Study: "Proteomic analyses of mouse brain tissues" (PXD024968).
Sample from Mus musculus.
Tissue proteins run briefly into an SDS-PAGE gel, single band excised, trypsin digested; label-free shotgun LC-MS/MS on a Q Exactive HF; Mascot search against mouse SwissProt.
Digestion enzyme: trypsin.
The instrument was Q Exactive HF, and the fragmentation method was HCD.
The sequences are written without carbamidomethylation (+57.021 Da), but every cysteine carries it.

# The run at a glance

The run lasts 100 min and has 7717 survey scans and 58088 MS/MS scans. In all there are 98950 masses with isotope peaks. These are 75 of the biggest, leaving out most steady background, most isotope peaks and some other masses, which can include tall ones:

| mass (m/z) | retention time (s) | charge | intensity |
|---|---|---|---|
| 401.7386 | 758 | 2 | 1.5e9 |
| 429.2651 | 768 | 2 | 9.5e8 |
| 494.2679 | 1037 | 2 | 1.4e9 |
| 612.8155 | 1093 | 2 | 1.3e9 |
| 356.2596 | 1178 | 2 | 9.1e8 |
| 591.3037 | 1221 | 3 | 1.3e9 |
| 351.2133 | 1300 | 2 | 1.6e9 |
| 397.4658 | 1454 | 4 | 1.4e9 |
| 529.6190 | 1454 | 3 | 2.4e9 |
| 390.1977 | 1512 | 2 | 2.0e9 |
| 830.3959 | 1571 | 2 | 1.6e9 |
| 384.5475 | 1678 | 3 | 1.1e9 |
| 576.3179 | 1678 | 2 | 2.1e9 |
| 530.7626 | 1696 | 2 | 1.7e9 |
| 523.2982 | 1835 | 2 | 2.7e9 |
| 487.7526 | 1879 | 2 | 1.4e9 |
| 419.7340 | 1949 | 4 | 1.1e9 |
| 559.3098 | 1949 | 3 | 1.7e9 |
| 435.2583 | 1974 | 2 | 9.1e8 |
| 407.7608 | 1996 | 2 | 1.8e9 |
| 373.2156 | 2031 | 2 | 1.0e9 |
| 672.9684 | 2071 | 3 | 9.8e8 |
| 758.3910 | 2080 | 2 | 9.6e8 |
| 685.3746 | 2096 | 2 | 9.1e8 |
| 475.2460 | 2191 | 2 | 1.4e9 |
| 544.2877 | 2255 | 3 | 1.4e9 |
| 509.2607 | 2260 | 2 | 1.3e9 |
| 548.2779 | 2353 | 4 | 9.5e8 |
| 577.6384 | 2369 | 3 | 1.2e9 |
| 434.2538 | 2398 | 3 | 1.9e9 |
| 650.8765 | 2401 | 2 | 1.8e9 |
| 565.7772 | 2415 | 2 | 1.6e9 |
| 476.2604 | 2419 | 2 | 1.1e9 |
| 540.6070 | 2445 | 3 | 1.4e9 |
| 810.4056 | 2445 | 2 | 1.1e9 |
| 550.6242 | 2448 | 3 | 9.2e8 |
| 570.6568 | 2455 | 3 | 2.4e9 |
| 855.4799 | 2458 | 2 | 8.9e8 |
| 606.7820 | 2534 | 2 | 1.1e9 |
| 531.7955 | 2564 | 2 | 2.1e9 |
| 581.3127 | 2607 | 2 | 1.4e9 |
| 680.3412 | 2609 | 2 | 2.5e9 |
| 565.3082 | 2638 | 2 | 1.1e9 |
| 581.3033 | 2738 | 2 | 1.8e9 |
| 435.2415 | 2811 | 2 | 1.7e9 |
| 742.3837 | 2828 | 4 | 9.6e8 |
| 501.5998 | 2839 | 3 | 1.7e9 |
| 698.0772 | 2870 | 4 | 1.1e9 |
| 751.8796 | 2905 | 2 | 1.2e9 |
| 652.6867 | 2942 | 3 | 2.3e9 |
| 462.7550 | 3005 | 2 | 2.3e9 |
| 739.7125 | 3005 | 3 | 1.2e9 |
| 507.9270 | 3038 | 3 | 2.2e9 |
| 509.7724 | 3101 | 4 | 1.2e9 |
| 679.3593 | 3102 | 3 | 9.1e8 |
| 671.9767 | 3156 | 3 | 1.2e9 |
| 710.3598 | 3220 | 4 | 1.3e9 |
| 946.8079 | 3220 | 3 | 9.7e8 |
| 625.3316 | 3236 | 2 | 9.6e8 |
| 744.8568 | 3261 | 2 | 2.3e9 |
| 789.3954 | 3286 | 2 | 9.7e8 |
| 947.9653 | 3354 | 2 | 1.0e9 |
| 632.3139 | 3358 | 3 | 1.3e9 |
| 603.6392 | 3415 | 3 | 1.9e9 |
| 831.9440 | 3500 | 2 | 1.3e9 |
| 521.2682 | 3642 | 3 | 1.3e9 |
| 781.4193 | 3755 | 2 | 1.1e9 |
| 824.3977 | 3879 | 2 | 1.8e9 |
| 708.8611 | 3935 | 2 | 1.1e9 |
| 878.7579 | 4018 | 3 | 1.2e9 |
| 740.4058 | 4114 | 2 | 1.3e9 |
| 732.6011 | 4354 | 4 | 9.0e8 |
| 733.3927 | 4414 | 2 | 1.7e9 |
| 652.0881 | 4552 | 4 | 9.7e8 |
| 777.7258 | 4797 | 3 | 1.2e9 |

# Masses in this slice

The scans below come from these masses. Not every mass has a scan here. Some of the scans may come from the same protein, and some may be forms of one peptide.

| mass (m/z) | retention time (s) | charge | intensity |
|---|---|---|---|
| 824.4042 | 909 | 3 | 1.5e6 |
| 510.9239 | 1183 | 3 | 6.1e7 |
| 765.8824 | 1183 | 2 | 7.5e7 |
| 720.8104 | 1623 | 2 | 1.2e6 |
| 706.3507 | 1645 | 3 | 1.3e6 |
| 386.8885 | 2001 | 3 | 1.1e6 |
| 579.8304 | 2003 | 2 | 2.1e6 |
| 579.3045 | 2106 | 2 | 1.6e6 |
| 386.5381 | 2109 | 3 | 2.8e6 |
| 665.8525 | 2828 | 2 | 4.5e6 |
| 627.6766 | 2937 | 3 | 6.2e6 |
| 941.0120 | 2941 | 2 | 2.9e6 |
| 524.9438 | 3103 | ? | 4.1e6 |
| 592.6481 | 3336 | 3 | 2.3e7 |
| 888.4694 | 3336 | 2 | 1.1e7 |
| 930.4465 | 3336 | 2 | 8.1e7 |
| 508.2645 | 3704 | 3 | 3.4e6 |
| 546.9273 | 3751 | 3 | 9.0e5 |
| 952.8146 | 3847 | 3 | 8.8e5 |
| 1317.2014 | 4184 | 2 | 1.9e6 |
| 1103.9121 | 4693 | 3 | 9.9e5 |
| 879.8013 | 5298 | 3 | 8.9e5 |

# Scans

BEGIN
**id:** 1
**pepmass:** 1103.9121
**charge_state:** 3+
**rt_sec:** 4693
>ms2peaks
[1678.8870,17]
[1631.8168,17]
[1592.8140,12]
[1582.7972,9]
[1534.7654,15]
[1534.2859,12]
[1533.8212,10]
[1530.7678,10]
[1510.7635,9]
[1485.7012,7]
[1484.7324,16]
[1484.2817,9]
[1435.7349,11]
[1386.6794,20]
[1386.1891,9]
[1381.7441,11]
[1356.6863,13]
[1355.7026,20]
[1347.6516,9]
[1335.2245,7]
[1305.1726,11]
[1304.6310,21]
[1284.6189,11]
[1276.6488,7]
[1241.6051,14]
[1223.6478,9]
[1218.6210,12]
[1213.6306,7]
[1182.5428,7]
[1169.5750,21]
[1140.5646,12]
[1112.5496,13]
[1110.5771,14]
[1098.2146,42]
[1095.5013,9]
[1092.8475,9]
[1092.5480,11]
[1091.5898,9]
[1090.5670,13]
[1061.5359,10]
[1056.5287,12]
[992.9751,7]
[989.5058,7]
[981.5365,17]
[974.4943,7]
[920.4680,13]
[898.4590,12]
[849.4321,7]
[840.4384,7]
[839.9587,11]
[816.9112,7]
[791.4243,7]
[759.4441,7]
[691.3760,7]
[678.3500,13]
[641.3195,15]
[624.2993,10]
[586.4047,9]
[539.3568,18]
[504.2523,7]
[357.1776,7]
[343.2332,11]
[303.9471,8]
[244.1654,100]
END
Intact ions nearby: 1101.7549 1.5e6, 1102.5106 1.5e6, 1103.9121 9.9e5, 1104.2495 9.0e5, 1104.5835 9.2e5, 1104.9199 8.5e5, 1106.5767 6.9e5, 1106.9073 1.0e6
Best match: GNLEQVKEYQDLLTPLLHQTTEGYPVVPK
Confidence: very strong, 99%
Source protein: Phosphorylase b kinase regulatory subunit beta (Phkb, Q7TSH2)
Assigned peaks: y2 (244.1654) | y3 (343.2332) | internal NLE (357.1776) | y5 (539.3568) | b6-NH3 (624.2993) | b6 (641.3195) | y12^2 (678.3500) | y7 (759.4441) | y14^2 (791.4243) | y15^2 (839.9587) | b8 (898.4590) | b9 (1061.5359) | y10 (1090.5670) | b19^2 (1110.5771) | y11 (1218.6210) | b11 (1304.6310) | y23^2 (1335.2245) | y12 (1355.7026) | b24^2 (1386.1891) | b24^2 M+1 (1386.6794) | b26^2 (1484.2817) | b13 (1530.7678) | b27^2 (1533.8212) | b14 (1631.8168) | y15 (1678.8870)

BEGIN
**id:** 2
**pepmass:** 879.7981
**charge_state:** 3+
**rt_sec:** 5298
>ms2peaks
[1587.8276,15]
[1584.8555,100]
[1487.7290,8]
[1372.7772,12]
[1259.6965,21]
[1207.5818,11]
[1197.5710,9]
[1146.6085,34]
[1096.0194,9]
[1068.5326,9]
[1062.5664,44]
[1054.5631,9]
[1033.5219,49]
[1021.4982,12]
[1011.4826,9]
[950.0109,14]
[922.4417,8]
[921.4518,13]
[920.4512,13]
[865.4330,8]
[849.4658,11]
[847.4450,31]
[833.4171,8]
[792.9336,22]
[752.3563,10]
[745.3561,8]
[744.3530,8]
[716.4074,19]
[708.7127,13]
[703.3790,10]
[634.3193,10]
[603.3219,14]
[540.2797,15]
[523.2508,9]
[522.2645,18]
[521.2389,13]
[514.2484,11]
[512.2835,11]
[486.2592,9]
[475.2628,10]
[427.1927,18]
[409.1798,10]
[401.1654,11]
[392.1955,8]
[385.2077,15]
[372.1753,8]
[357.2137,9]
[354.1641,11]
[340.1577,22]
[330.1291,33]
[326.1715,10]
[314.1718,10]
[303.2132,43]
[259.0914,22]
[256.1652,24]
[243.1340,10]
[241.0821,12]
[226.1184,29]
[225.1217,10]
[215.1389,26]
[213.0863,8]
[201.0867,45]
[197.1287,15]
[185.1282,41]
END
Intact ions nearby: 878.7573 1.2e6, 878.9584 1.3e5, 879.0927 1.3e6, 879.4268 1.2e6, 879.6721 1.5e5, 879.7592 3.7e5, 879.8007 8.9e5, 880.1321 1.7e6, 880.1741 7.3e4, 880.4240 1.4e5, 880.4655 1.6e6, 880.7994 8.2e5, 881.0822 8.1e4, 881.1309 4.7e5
Best match: ALAEEPQNSLPDIIIWMLQGDKR
Confidence: very strong, 99%
Source protein: Dysferlin (Dysf, Q9ESD7)
Assigned peaks: b2 (185.1282) | internal AE (201.0867) | internal PD (213.0863) | internal PQ (226.1184) | internal EE-H2O (241.0821) | b3 (256.1652) | internal EE (259.0914) | y2 (303.2132) | internal LAE (314.1718) | internal LPD (326.1715) | internal AEE (330.1291) | a4 (357.2137) | b4 (385.2077) | internal PQNS (427.1927) | y4 (475.2628) | a5 (486.2592) | b5 (514.2484) | internal PQNSL (540.2797) | y5 (603.3219) | y6 (716.4074) | y13^2 (792.9336) | y7 (847.4450) | y14^2 (849.4658) | y16^2 (950.0109) | y8 (1033.5219) | y18^2 (1062.5664) | y9 (1146.6085) | y10 (1259.6965) | y11 (1372.7772) | y13 (1584.8555) | b15-NH3 (1587.8276)
Apparently also in the isolation window: ELEEISERLEEAGGATSAQIEMNK (3+, m/z 878.76): b2 (243.1340) | b3 (372.1753) | y3 (392.1955) | y4 (521.2389) | y5 (634.3193) | y7 (833.4171) | y8 (920.4512) | y9 (1021.4982)

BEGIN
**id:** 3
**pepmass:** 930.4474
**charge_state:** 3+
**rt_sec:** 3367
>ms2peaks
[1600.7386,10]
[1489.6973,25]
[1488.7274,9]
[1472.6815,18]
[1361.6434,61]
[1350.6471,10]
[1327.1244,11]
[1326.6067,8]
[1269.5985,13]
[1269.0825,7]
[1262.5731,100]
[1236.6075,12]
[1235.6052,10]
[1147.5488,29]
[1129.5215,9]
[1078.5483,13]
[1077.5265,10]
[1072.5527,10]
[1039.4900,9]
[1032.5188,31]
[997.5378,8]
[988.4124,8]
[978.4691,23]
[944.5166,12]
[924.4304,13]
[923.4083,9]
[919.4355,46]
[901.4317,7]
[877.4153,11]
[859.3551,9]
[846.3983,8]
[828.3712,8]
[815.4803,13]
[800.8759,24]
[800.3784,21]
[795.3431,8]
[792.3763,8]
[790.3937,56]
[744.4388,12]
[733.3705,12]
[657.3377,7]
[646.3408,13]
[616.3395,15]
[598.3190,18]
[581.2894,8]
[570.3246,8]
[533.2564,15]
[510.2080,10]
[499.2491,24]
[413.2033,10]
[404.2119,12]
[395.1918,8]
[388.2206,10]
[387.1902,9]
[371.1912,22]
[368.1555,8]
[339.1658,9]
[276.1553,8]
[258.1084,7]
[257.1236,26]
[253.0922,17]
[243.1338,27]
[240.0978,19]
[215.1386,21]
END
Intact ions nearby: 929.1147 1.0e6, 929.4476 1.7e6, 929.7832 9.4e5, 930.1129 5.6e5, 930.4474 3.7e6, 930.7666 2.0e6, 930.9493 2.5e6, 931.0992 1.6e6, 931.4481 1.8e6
Best match: HDCDLLREQYEEEKEAKAELQR
Confidence: weak, 40%
Assigned peaks: b2 (253.0922) | y5-H2O (598.3190) | y5 (616.3395) | y11-NH3^2 (657.3377) | y6 (744.4388) | y7 (815.4803) | b13^2 (859.3551) | b14^2 (923.4083) | parent-H2O^3 (924.4304) | y8 (944.5166) | y21^2 (1326.6067)

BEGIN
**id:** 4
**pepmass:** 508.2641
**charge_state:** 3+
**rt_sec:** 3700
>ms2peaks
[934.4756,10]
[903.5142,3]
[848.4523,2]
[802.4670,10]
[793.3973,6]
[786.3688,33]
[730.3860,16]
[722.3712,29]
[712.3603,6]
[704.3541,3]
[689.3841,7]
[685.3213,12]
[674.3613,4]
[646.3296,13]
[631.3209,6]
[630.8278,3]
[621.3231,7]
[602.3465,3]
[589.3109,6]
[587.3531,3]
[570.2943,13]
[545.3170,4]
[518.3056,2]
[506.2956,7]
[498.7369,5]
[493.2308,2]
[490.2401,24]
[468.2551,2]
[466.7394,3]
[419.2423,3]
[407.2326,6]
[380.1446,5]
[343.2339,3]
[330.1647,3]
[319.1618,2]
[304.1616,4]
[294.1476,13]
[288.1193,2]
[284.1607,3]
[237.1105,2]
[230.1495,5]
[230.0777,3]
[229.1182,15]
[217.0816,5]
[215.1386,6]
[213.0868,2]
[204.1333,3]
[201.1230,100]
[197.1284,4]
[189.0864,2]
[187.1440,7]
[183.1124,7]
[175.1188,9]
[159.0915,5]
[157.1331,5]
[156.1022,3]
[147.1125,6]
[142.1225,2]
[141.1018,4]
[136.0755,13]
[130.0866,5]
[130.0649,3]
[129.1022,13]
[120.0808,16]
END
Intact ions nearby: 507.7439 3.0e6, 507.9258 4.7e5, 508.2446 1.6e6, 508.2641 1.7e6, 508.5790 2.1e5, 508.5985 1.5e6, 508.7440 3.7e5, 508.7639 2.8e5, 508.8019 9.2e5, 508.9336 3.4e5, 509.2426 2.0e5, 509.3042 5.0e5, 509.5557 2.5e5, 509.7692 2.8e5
Best match: VYRVPDFGVWER
Confidence: very strong, 99%
Source protein: Phosphorylase b kinase regulatory subunit beta (Phkb, Q7TSH2)
Assigned peaks: immonium F (120.0808) | immonium Y (136.0755) | immonium W (159.0915) | y1 (175.1188) | y3-NH3^2 (237.1105) | y2 (304.1616) | b3 (419.2423) | internal RVPD (468.2551) | y3 (490.2401) | b4 (518.3056) | y4 (589.3109) | y10^2 (630.8278) | y5 (646.3296) | y11^2 (712.3603) | b6 (730.3860) | y6 (793.3973) | b8 (934.4756)
Apparently also in the isolation window: LTLSALVDGK (2+, m/z 508.80): y1 (147.1125) | y2 (204.1333) | b2 (215.1386) | y3 (319.1618) | y6 (602.3465) | y7 (689.3841) | y8 (802.4670) | y9 (903.5142)

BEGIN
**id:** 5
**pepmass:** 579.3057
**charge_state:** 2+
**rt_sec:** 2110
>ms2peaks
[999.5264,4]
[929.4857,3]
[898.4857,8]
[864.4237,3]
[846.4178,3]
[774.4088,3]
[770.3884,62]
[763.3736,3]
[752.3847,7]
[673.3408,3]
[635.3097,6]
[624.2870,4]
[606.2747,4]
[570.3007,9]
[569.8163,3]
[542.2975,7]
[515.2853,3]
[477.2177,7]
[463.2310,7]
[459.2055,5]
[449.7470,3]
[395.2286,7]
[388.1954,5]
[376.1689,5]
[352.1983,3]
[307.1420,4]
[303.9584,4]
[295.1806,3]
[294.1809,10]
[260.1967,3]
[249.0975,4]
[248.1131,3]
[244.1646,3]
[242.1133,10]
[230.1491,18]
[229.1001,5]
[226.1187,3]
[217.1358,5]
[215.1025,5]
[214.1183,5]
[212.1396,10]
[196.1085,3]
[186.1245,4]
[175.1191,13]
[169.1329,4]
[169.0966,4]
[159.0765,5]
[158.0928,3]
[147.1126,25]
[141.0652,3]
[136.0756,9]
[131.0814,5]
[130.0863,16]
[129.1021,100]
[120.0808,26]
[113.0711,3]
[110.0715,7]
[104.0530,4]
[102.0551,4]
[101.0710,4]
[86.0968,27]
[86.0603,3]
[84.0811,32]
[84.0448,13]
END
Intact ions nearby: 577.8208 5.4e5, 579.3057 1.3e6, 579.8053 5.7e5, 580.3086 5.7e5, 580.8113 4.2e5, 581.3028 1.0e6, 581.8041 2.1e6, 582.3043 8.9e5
Best match: GTTKPMFTFK
Confidence: very strong, 99%
Source protein: Synaptopodin-2 (Synpo2, Q91YE8)
Assigned peaks: immonium K-NH3 (84.0811) | immonium M (104.0530) | immonium F (120.0808) | y1-H2O (129.1021) | y1-NH3 (130.0863) | a2 (131.0814) | b2-H2O (141.0652) | y1 (147.1126) | b2 (159.0765) | b3-H2O (242.1133) | y2 (294.1809) | internal PMF (376.1689) | y3 (395.2286) | y7^2 (449.7470) | internal PMFT (477.2177) | y4 (542.2975) | parent-H2O^2 (570.3007) | internal PMFTF (624.2870) | y5 (673.3408) | y6-H2O (752.3847) | b7 (763.3736) | y6 (770.3884) | b8-H2O (846.4178) | b8 (864.4237) | y7 (898.4857) | y8 (999.5264)

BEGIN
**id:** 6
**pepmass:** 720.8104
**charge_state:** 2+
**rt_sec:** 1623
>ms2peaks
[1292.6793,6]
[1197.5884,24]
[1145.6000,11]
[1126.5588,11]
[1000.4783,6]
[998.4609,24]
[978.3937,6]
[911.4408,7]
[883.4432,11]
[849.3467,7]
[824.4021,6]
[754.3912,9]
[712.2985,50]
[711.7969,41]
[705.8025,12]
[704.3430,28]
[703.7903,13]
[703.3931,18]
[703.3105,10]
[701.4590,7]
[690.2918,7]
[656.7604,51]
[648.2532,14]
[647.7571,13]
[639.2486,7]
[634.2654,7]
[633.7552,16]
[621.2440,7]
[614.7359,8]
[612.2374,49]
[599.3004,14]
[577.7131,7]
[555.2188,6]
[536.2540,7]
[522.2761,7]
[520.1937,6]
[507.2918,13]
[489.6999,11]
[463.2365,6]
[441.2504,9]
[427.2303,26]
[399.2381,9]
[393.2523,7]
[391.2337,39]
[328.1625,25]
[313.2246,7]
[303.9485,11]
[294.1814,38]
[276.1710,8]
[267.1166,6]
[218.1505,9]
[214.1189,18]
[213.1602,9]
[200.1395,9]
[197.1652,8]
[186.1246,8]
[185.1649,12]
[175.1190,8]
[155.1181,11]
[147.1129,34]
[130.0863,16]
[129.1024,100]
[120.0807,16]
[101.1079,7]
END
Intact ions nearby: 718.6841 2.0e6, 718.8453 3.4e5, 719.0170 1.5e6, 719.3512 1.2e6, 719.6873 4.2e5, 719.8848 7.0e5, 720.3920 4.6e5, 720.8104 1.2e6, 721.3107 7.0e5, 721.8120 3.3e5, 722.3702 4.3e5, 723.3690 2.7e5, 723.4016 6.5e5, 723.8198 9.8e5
Best match: VLGNPSNEEMNAK and a calcium ion in place of two protons (+37.947 Da), position not fixed by the fragments
Confidence: weak, 40%
Source protein: Myosin light chain 1/3, skeletal muscle isoform (Myl1, P05977), if the peptide is right
Assigned peaks: immonium K (101.1079) | y1-H2O (129.1024) | y1-NH3 (130.0863) | y1 (147.1129) | a2 (185.1649) | y2-H2O (200.1395) | b2 (213.1602) | y2 (218.1505) | y4 (463.2365) | y9-H2O^2 (520.1937) | y10-NH3^2 (577.7131) | y11^2 (614.7359) | parent-H2O^2 (711.7969) | parent-NH3^2 (712.2985) | b8 (849.3467) | b9 (978.3937)

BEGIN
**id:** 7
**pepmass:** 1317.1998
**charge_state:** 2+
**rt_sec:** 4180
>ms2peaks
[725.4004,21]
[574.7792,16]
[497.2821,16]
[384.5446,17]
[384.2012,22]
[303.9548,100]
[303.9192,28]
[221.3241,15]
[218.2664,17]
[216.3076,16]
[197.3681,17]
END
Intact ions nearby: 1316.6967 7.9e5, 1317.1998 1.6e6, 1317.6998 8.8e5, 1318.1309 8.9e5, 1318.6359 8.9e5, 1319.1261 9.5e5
Best match: VFHILDKDKSGFIEEDELGSILK as its M+1 isotope
Confidence: weak, 60%
Source protein: Parvalbumin alpha (Pvalb, P32848), if the peptide is right
Assigned peaks: b3 (384.2012) | b4 (497.2821) | b6 (725.4004)

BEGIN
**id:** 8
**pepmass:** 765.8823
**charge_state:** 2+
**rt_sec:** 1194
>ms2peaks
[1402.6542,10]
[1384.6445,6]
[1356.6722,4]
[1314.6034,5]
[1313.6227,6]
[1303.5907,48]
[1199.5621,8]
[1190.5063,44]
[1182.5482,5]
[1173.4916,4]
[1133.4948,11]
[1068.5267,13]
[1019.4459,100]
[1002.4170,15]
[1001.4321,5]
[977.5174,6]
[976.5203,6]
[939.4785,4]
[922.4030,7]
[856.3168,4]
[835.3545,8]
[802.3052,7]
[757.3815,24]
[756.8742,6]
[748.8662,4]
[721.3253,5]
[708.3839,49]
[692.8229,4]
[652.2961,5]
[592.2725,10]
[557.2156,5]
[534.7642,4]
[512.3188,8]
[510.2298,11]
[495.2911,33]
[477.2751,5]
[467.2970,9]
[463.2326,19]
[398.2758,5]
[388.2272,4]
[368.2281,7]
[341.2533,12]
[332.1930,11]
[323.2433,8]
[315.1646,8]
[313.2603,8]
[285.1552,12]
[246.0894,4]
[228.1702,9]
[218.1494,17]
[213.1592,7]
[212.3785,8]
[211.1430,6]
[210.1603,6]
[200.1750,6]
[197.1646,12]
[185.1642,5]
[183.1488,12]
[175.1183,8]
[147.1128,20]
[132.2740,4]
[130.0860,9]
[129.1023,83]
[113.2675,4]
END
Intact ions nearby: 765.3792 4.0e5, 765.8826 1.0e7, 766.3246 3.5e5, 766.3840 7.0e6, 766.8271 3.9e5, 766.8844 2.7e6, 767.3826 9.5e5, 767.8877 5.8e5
Best match: KVLGNPSNEEMNAK
Confidence: very strong, 99%
Source protein: Myosin light chain 1/3, skeletal muscle isoform (Myl1, P05977)
Assigned peaks: y1-H2O (129.1023) | y1-NH3 (130.0860) | y1 (147.1128) | internal VL-CO (185.1642) | a2 (200.1750) | b2-H2O (210.1603) | b2-NH3 (211.1430) | internal VL (213.1592) | y2 (218.1494) | b2 (228.1702) | internal MN (246.0894) | internal LGN (285.1552) | a3 (313.2603) | y3-NH3 (315.1646) | b3-H2O (323.2433) | y3 (332.1930) | b3 (341.2533) | b4 (398.2758) | y4 (463.2326) | b5-NH3 (495.2911) | y9^2 (510.2298) | b5 (512.3188) | b10^2 (534.7642) | internal PSNEE (557.2156) | y5 (592.2725) | y12^2 (652.2961) | b13^2 (692.8229) | y6 (721.3253) | parent-H2O^2 (756.8742) | parent-NH3^2 (757.3815) | y7 (835.3545) | y8 (922.4030) | b9 (939.4785) | y9-H2O (1001.4321) | y9-NH3 (1002.4170) | y9 (1019.4459) | b10 (1068.5267) | y10 (1133.4948) | y11-NH3 (1173.4916) | b11-NH3 (1182.5482) | y11 (1190.5063) | b11 (1199.5621) | y12 (1303.5907) | b12 (1313.6227) | b13 (1384.6445) | y13 (1402.6542)

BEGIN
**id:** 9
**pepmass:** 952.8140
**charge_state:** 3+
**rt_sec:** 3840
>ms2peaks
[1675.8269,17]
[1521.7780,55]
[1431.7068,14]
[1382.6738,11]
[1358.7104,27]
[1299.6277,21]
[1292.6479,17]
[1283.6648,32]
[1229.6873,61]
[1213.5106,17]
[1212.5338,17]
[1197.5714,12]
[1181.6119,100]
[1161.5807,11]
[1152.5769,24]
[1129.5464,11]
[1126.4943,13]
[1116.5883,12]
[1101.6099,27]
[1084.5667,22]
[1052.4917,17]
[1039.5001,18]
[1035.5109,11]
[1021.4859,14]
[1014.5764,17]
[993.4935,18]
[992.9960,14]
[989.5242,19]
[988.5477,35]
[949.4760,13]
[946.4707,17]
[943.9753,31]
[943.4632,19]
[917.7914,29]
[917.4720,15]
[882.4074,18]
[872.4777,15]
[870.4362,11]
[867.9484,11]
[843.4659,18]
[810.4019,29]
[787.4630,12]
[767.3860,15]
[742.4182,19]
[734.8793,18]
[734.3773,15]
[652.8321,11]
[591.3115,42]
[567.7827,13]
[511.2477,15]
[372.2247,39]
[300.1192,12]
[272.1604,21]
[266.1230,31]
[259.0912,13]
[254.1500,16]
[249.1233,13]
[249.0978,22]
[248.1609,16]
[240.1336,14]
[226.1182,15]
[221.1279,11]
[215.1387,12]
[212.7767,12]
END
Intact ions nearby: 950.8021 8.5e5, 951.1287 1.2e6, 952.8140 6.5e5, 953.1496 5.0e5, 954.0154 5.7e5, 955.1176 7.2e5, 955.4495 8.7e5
Best match: HQPYQLNASLFTFQPPDSKDGLPQK
Confidence: strong, 90%
Source protein: Synaptopodin-2 (Synpo2, Q91YE8)
Assigned peaks: b2-NH3 (249.0978) | internal ASL-H2O (254.1500) | b2 (266.1230) | internal ASL (272.1604) | internal PDS (300.1192) | y3 (372.2247) | b9-H2O^2 (511.2477) | b10-H2O^2 (567.7827) | y11^2 (591.3115) | b6 (767.3860) | y8 (872.4777) | y17-H2O^2 (943.9753) | b17^2 (992.9960) | b17^2 M+1 (993.4935) | b9-H2O (1021.4859) | b9 (1039.5001) | y10 (1084.5667) | b10 (1152.5769) | y11 (1181.6119) | y12-NH3 (1292.6479) | b11 (1299.6277) | b12-H2O (1382.6738) | b14 (1675.8269)

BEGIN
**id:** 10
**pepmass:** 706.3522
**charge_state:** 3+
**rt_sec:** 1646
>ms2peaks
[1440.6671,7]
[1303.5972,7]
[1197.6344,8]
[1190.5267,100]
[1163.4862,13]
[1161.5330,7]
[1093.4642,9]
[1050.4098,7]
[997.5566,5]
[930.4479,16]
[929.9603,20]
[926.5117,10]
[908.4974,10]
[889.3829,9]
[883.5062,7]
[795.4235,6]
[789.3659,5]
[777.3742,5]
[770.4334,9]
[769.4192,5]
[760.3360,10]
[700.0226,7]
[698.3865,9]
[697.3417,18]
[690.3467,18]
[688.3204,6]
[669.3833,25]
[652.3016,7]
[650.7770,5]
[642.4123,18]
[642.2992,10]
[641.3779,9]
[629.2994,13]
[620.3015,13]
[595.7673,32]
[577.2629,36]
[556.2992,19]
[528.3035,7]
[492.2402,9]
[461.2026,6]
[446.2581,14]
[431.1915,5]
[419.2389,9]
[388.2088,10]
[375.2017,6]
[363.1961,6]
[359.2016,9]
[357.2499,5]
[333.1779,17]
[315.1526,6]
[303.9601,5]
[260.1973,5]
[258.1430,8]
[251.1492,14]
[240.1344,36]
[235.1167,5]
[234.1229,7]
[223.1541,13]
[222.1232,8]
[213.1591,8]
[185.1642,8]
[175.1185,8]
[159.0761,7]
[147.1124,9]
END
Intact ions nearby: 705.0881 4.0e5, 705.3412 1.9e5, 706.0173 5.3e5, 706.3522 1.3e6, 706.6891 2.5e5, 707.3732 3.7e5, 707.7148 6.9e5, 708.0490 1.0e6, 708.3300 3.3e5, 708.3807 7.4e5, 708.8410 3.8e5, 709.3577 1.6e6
Best match: EKPAIHHIPGFEMHETSR as its M+1 isotope
Confidence: very strong, 99%
Source protein: Dysferlin (Dysf, Q9ESD7)
Assigned peaks: y1 (175.1185) | internal IH-CO (223.1541) | b2-H2O (240.1344) | internal IH (251.1492) | b2 (258.1430) | y5^2 (315.1526) | y3 (363.1961) | internal IHH (388.2088) | internal PAIH (419.2389) | internal PGFE (431.1915) | y4 (492.2402) | internal PAIHH (556.2992) | y10^2 (595.7673) | y16^3 (620.3015) | y5 (629.2994) | y11^2 (652.3016) | internal PAIHHI (669.3833) | parent-H2O^3 (700.0226) | y6 (760.3360) | y13^2 (789.3659) | b7-H2O (795.4235) | y7 (889.3829) | b8-H2O (908.4974) | b8 (926.5117) | y16^2 (929.9603) | y9 (1093.4642) | y10 (1190.5267) | y11 (1303.5972) | y12 (1440.6671)

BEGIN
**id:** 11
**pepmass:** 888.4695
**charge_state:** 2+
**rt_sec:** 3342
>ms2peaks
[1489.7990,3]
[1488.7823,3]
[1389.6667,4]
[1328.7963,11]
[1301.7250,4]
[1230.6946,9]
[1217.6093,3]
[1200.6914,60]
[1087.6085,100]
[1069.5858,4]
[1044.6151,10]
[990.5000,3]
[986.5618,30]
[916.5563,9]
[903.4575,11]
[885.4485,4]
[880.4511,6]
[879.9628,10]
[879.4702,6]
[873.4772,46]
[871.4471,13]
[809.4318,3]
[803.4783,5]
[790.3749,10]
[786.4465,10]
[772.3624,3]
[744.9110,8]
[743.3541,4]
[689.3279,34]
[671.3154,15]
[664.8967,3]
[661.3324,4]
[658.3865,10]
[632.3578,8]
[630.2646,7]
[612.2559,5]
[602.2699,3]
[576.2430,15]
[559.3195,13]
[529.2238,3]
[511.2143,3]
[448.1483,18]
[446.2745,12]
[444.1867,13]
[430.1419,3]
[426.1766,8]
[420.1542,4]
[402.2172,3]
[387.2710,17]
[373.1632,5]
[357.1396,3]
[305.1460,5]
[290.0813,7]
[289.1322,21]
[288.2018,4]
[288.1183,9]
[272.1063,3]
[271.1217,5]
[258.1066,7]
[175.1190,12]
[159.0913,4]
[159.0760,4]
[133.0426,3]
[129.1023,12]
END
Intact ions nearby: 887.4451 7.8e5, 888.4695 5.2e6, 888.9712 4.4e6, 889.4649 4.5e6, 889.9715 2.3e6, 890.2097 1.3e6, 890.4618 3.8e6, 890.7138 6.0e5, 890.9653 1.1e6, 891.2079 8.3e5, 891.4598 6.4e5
Best match: TGECKITLSQVGDVLR
Confidence: very strong, 99%
Source protein: Myosin light chain 1/3, skeletal muscle isoform (Myl1, P05977)
Assigned peaks: immonium C(cam) (133.0426) | b2 (159.0760) | y1 (175.1190) | b3 (288.1183) | y2 (288.2018) | internal CK (289.1322) | internal EC (290.0813) | y3 (387.2710) | internal CKI (402.2172) | a4 (420.1542) | b4-H2O (430.1419) | b4 (448.1483) | y5 (559.3195) | b5 (576.2430) | y6 (658.3865) | a6 (661.3324) | y12^2 (664.8967) | b6-H2O (671.3154) | b6 (689.3279) | y13^2 (744.9110) | b7-H2O (772.3624) | y7 (786.4465) | b7 (790.3749) | y14^2 (809.4318) | y8 (873.4772) | parent-H2O^2 (879.4702) | parent-NH3^2 (879.9628) | b8-H2O (885.4485) | b8 (903.4575) | y9 (986.5618) | y10 (1087.6085) | y11 (1200.6914) | b11 (1217.6093) | y12 (1328.7963) | b13 (1389.6667)

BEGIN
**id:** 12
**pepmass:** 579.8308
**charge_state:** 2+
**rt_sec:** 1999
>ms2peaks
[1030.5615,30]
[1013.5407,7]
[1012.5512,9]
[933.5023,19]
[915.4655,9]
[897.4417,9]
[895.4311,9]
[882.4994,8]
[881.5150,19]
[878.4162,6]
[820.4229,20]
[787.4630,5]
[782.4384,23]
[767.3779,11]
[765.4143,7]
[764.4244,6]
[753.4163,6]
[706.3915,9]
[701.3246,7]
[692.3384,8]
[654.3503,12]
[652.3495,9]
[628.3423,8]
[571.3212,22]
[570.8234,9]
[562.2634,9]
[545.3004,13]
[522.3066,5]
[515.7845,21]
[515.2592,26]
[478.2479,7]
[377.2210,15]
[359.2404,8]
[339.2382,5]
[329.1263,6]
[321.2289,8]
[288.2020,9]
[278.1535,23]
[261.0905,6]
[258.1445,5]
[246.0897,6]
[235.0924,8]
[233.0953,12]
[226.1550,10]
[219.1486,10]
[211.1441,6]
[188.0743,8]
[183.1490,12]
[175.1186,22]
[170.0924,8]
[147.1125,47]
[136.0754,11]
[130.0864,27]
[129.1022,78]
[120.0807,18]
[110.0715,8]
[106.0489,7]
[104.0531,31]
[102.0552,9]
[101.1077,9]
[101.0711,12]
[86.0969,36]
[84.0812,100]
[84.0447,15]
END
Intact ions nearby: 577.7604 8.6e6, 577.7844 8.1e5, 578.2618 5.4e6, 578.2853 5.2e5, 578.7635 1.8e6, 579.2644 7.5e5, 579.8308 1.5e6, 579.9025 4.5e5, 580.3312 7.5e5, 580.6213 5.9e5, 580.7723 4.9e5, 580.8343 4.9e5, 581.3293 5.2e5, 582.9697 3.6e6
Best match: KPLNTLDVMK
Confidence: very strong, 99%
Source protein: Synaptopodin-2 (Synpo2, Q91YE8)
Assigned peaks: immonium K-NH3 (84.0812) | immonium L/I (86.0969) | a1 (101.1077) | immonium M (104.0531) | y1-H2O (129.1022) | y1-NH3 (130.0864) | y1 (147.1125) | internal PL-CO (183.1490) | internal PL (211.1441) | b2 (226.1550) | y2 (278.1535) | b3-H2O (321.2289) | b3 (339.2382) | y3 (377.2210) | y9^2 (515.7845) | parent-H2O^2 (570.8234) | parent-NH3^2 (571.3212) | internal PLNTLD (654.3503) | b7-H2O (764.4244) | b7-NH3 (765.4143) | b7 (782.4384) | y7 (820.4229) | b8 (881.5150) | y8 (933.5023) | b9 (1012.5512) | y9-NH3 (1013.5407) | y9 (1030.5615)

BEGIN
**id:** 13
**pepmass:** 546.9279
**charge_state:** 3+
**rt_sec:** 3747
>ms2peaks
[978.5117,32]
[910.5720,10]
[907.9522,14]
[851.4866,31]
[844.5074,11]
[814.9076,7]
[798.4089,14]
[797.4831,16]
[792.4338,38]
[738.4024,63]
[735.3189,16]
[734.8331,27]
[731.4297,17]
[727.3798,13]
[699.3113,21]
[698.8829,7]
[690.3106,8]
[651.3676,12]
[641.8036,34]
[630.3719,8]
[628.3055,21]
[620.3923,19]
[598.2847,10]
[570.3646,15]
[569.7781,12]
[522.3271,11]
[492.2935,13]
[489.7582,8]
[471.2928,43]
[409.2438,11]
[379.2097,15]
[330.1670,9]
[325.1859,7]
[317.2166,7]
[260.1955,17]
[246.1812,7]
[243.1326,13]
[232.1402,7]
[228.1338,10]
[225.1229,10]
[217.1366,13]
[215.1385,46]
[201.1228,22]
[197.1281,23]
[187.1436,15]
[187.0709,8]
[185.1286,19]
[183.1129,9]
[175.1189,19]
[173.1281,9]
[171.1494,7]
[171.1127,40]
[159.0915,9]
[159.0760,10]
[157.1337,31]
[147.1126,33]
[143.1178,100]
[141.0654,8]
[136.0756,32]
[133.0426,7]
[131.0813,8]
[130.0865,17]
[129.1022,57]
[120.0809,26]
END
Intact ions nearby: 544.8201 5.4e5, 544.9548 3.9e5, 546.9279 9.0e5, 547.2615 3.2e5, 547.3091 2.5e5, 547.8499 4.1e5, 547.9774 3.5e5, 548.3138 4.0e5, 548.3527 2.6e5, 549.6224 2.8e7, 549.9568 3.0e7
Best match: GLADSGCWGDKLFGR
Confidence: very strong, 99%
Source protein: Alpha-protein kinase 3 (Alpk3, Q924C5)
Assigned peaks: immonium F (120.0809) | immonium C(cam) (133.0426) | a2 (143.1178) | immonium W (159.0915) | b2 (171.1127) | y1 (175.1189) | y2 (232.1402) | y3 (379.2097) | y8^2 (489.7582) | y4 (492.2935) | y9^2 (569.7781) | y10^2 (598.2847) | y5 (620.3923) | y11^2 (641.8036) | y12-H2O^2 (690.3106) | y12^2 (699.3113) | y13^2 (734.8331) | y7 (792.4338) | y8 (978.5117)
Apparently also in the isolation window: ELLSELYVK (2+, m/z 547.31): y1 (147.1126) | b2 (243.1326) | y2 (246.1812) | y3 (409.2438) | y4 (522.3271) | y5 (651.3676) | y6 (738.4024) | y7 (851.4866)

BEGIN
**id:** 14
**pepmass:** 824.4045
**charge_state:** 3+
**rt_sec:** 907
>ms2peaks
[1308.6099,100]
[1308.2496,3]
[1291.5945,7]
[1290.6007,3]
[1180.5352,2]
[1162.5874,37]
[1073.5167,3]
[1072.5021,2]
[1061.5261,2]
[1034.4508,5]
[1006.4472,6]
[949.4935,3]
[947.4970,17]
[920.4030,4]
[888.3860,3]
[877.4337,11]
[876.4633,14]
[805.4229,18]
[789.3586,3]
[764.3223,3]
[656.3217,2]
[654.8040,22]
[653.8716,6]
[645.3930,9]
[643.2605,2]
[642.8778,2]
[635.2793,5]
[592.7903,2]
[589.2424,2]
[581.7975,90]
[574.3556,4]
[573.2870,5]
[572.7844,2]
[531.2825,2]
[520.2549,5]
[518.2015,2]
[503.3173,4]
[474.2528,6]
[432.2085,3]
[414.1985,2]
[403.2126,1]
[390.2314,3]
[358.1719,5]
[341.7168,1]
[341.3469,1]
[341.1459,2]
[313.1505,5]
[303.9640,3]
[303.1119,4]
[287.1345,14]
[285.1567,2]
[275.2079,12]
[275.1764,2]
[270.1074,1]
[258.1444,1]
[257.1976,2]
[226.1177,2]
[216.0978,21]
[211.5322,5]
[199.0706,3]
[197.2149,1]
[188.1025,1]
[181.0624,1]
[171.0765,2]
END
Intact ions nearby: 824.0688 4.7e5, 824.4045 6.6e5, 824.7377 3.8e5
Best match: no confident match

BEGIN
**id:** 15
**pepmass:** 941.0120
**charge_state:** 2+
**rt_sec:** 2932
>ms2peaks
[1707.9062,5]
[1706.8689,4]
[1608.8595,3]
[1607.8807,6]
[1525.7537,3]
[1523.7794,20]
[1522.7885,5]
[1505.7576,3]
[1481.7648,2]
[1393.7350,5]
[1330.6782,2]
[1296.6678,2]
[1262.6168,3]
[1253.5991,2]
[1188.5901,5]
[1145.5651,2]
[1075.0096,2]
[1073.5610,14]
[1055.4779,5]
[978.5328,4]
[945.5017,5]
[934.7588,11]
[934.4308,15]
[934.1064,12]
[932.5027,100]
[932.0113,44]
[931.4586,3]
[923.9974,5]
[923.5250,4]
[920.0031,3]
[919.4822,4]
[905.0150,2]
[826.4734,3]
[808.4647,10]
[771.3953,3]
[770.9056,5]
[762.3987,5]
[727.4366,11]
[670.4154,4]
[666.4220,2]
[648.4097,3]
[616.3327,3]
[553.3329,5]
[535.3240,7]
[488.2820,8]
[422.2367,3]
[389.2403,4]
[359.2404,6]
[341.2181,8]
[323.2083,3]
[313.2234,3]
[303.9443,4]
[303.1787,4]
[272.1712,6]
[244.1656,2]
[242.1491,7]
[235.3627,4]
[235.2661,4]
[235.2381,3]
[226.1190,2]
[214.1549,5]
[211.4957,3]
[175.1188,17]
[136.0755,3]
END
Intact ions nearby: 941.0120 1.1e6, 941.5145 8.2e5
Best match: QLVPVRDQSLQEELAR
Confidence: very strong, 99%
Source protein: Alpha-actinin-2 (Actn2, Q9JI91)
Assigned peaks: y1 (175.1188) | a2 (214.1549) | b2 (242.1491) | a3 (313.2234) | b3-H2O (323.2083) | b3 (341.2181) | y3 (359.2404) | y4 (488.2820) | y13-NH3^2 (762.3987) | y13^2 (770.9056) | b7 (808.4647) | parent-H2O^2 (932.0113) | parent-NH3^2 (932.5027) | y8 (945.5017) | y9 (1073.5610) | y10 (1188.5901) | b12 (1393.7350) | b13-NH3 (1505.7576) | b13 (1522.7885) | y13-NH3 (1523.7794)

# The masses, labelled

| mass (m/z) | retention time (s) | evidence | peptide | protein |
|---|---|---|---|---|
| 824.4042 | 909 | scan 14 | unknown | - |
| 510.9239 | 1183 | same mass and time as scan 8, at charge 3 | KVLGNPSNEEMNAK | Myl1 |
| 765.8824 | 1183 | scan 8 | KVLGNPSNEEMNAK | Myl1 |
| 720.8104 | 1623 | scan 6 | VLGNPSNEEMNAK plus a calcium ion in place of two protons (+37.947 Da), site not determined (only a guess) | Myl1, if the peptide is right |
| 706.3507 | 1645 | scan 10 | EKPAIHHIPGFEMHETSR as its M+1 isotope | Dysf |
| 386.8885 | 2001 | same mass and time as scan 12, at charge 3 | KPLNTLDVMK | Synpo2 |
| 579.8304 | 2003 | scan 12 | KPLNTLDVMK | Synpo2 |
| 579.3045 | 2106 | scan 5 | GTTKPMFTFK | Synpo2 |
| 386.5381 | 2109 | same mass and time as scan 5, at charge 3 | GTTKPMFTFK | Synpo2 |
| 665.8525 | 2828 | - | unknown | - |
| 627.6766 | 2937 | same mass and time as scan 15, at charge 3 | QLVPVRDQSLQEELAR | Actn2 |
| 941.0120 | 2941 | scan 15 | QLVPVRDQSLQEELAR | Actn2 |
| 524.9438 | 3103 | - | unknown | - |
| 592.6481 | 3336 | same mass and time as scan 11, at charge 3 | TGECKITLSQVGDVLR | Myl1 |
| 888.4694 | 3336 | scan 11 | TGECKITLSQVGDVLR | Myl1 |
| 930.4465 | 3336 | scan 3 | HDCDLLREQYEEEKEAKAELQR (only a guess) | - |
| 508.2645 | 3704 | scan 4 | VYRVPDFGVWER | Phkb |
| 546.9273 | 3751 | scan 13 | GLADSGCWGDKLFGR | Alpk3 |
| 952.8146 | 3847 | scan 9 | HQPYQLNASLFTFQPPDSKDGLPQK | Synpo2 |
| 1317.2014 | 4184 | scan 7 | VFHILDKDKSGFIEEDELGSILK as its M+1 isotope (uncertain) | Pvalb, if the peptide is right |
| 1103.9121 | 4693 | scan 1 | GNLEQVKEYQDLLTPLLHQTTEGYPVVPK | Phkb |
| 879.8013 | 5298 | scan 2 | ALAEEPQNSLPDIIIWMLQGDKR | Dysf |

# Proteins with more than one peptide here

- Scans 1 and 4: 2 peptides of Phosphorylase b kinase regulatory subunit beta (Phkb, Q7TSH2). These scans cover residues 204-215 and 372-400 of its 1085 residues.
- Scans 2 and 10: 2 peptides of Dysferlin (Dysf, Q9ESD7). These scans cover residues 791-813 and 1290-1307 of its 2090 residues.
- Scans 5, 9 and 12: 3 peptides of Synaptopodin-2 (Synpo2, Q91YE8). These scans cover residues 683-692 and 950-984 of its 1087 residues.
- Scans 8 and 11: 2 peptides of Myosin light chain 1/3, skeletal muscle isoform (Myl1, P05977). These scans cover residues 59-74 and 87-100 of its 188 residues. Scan 6 may belong here too.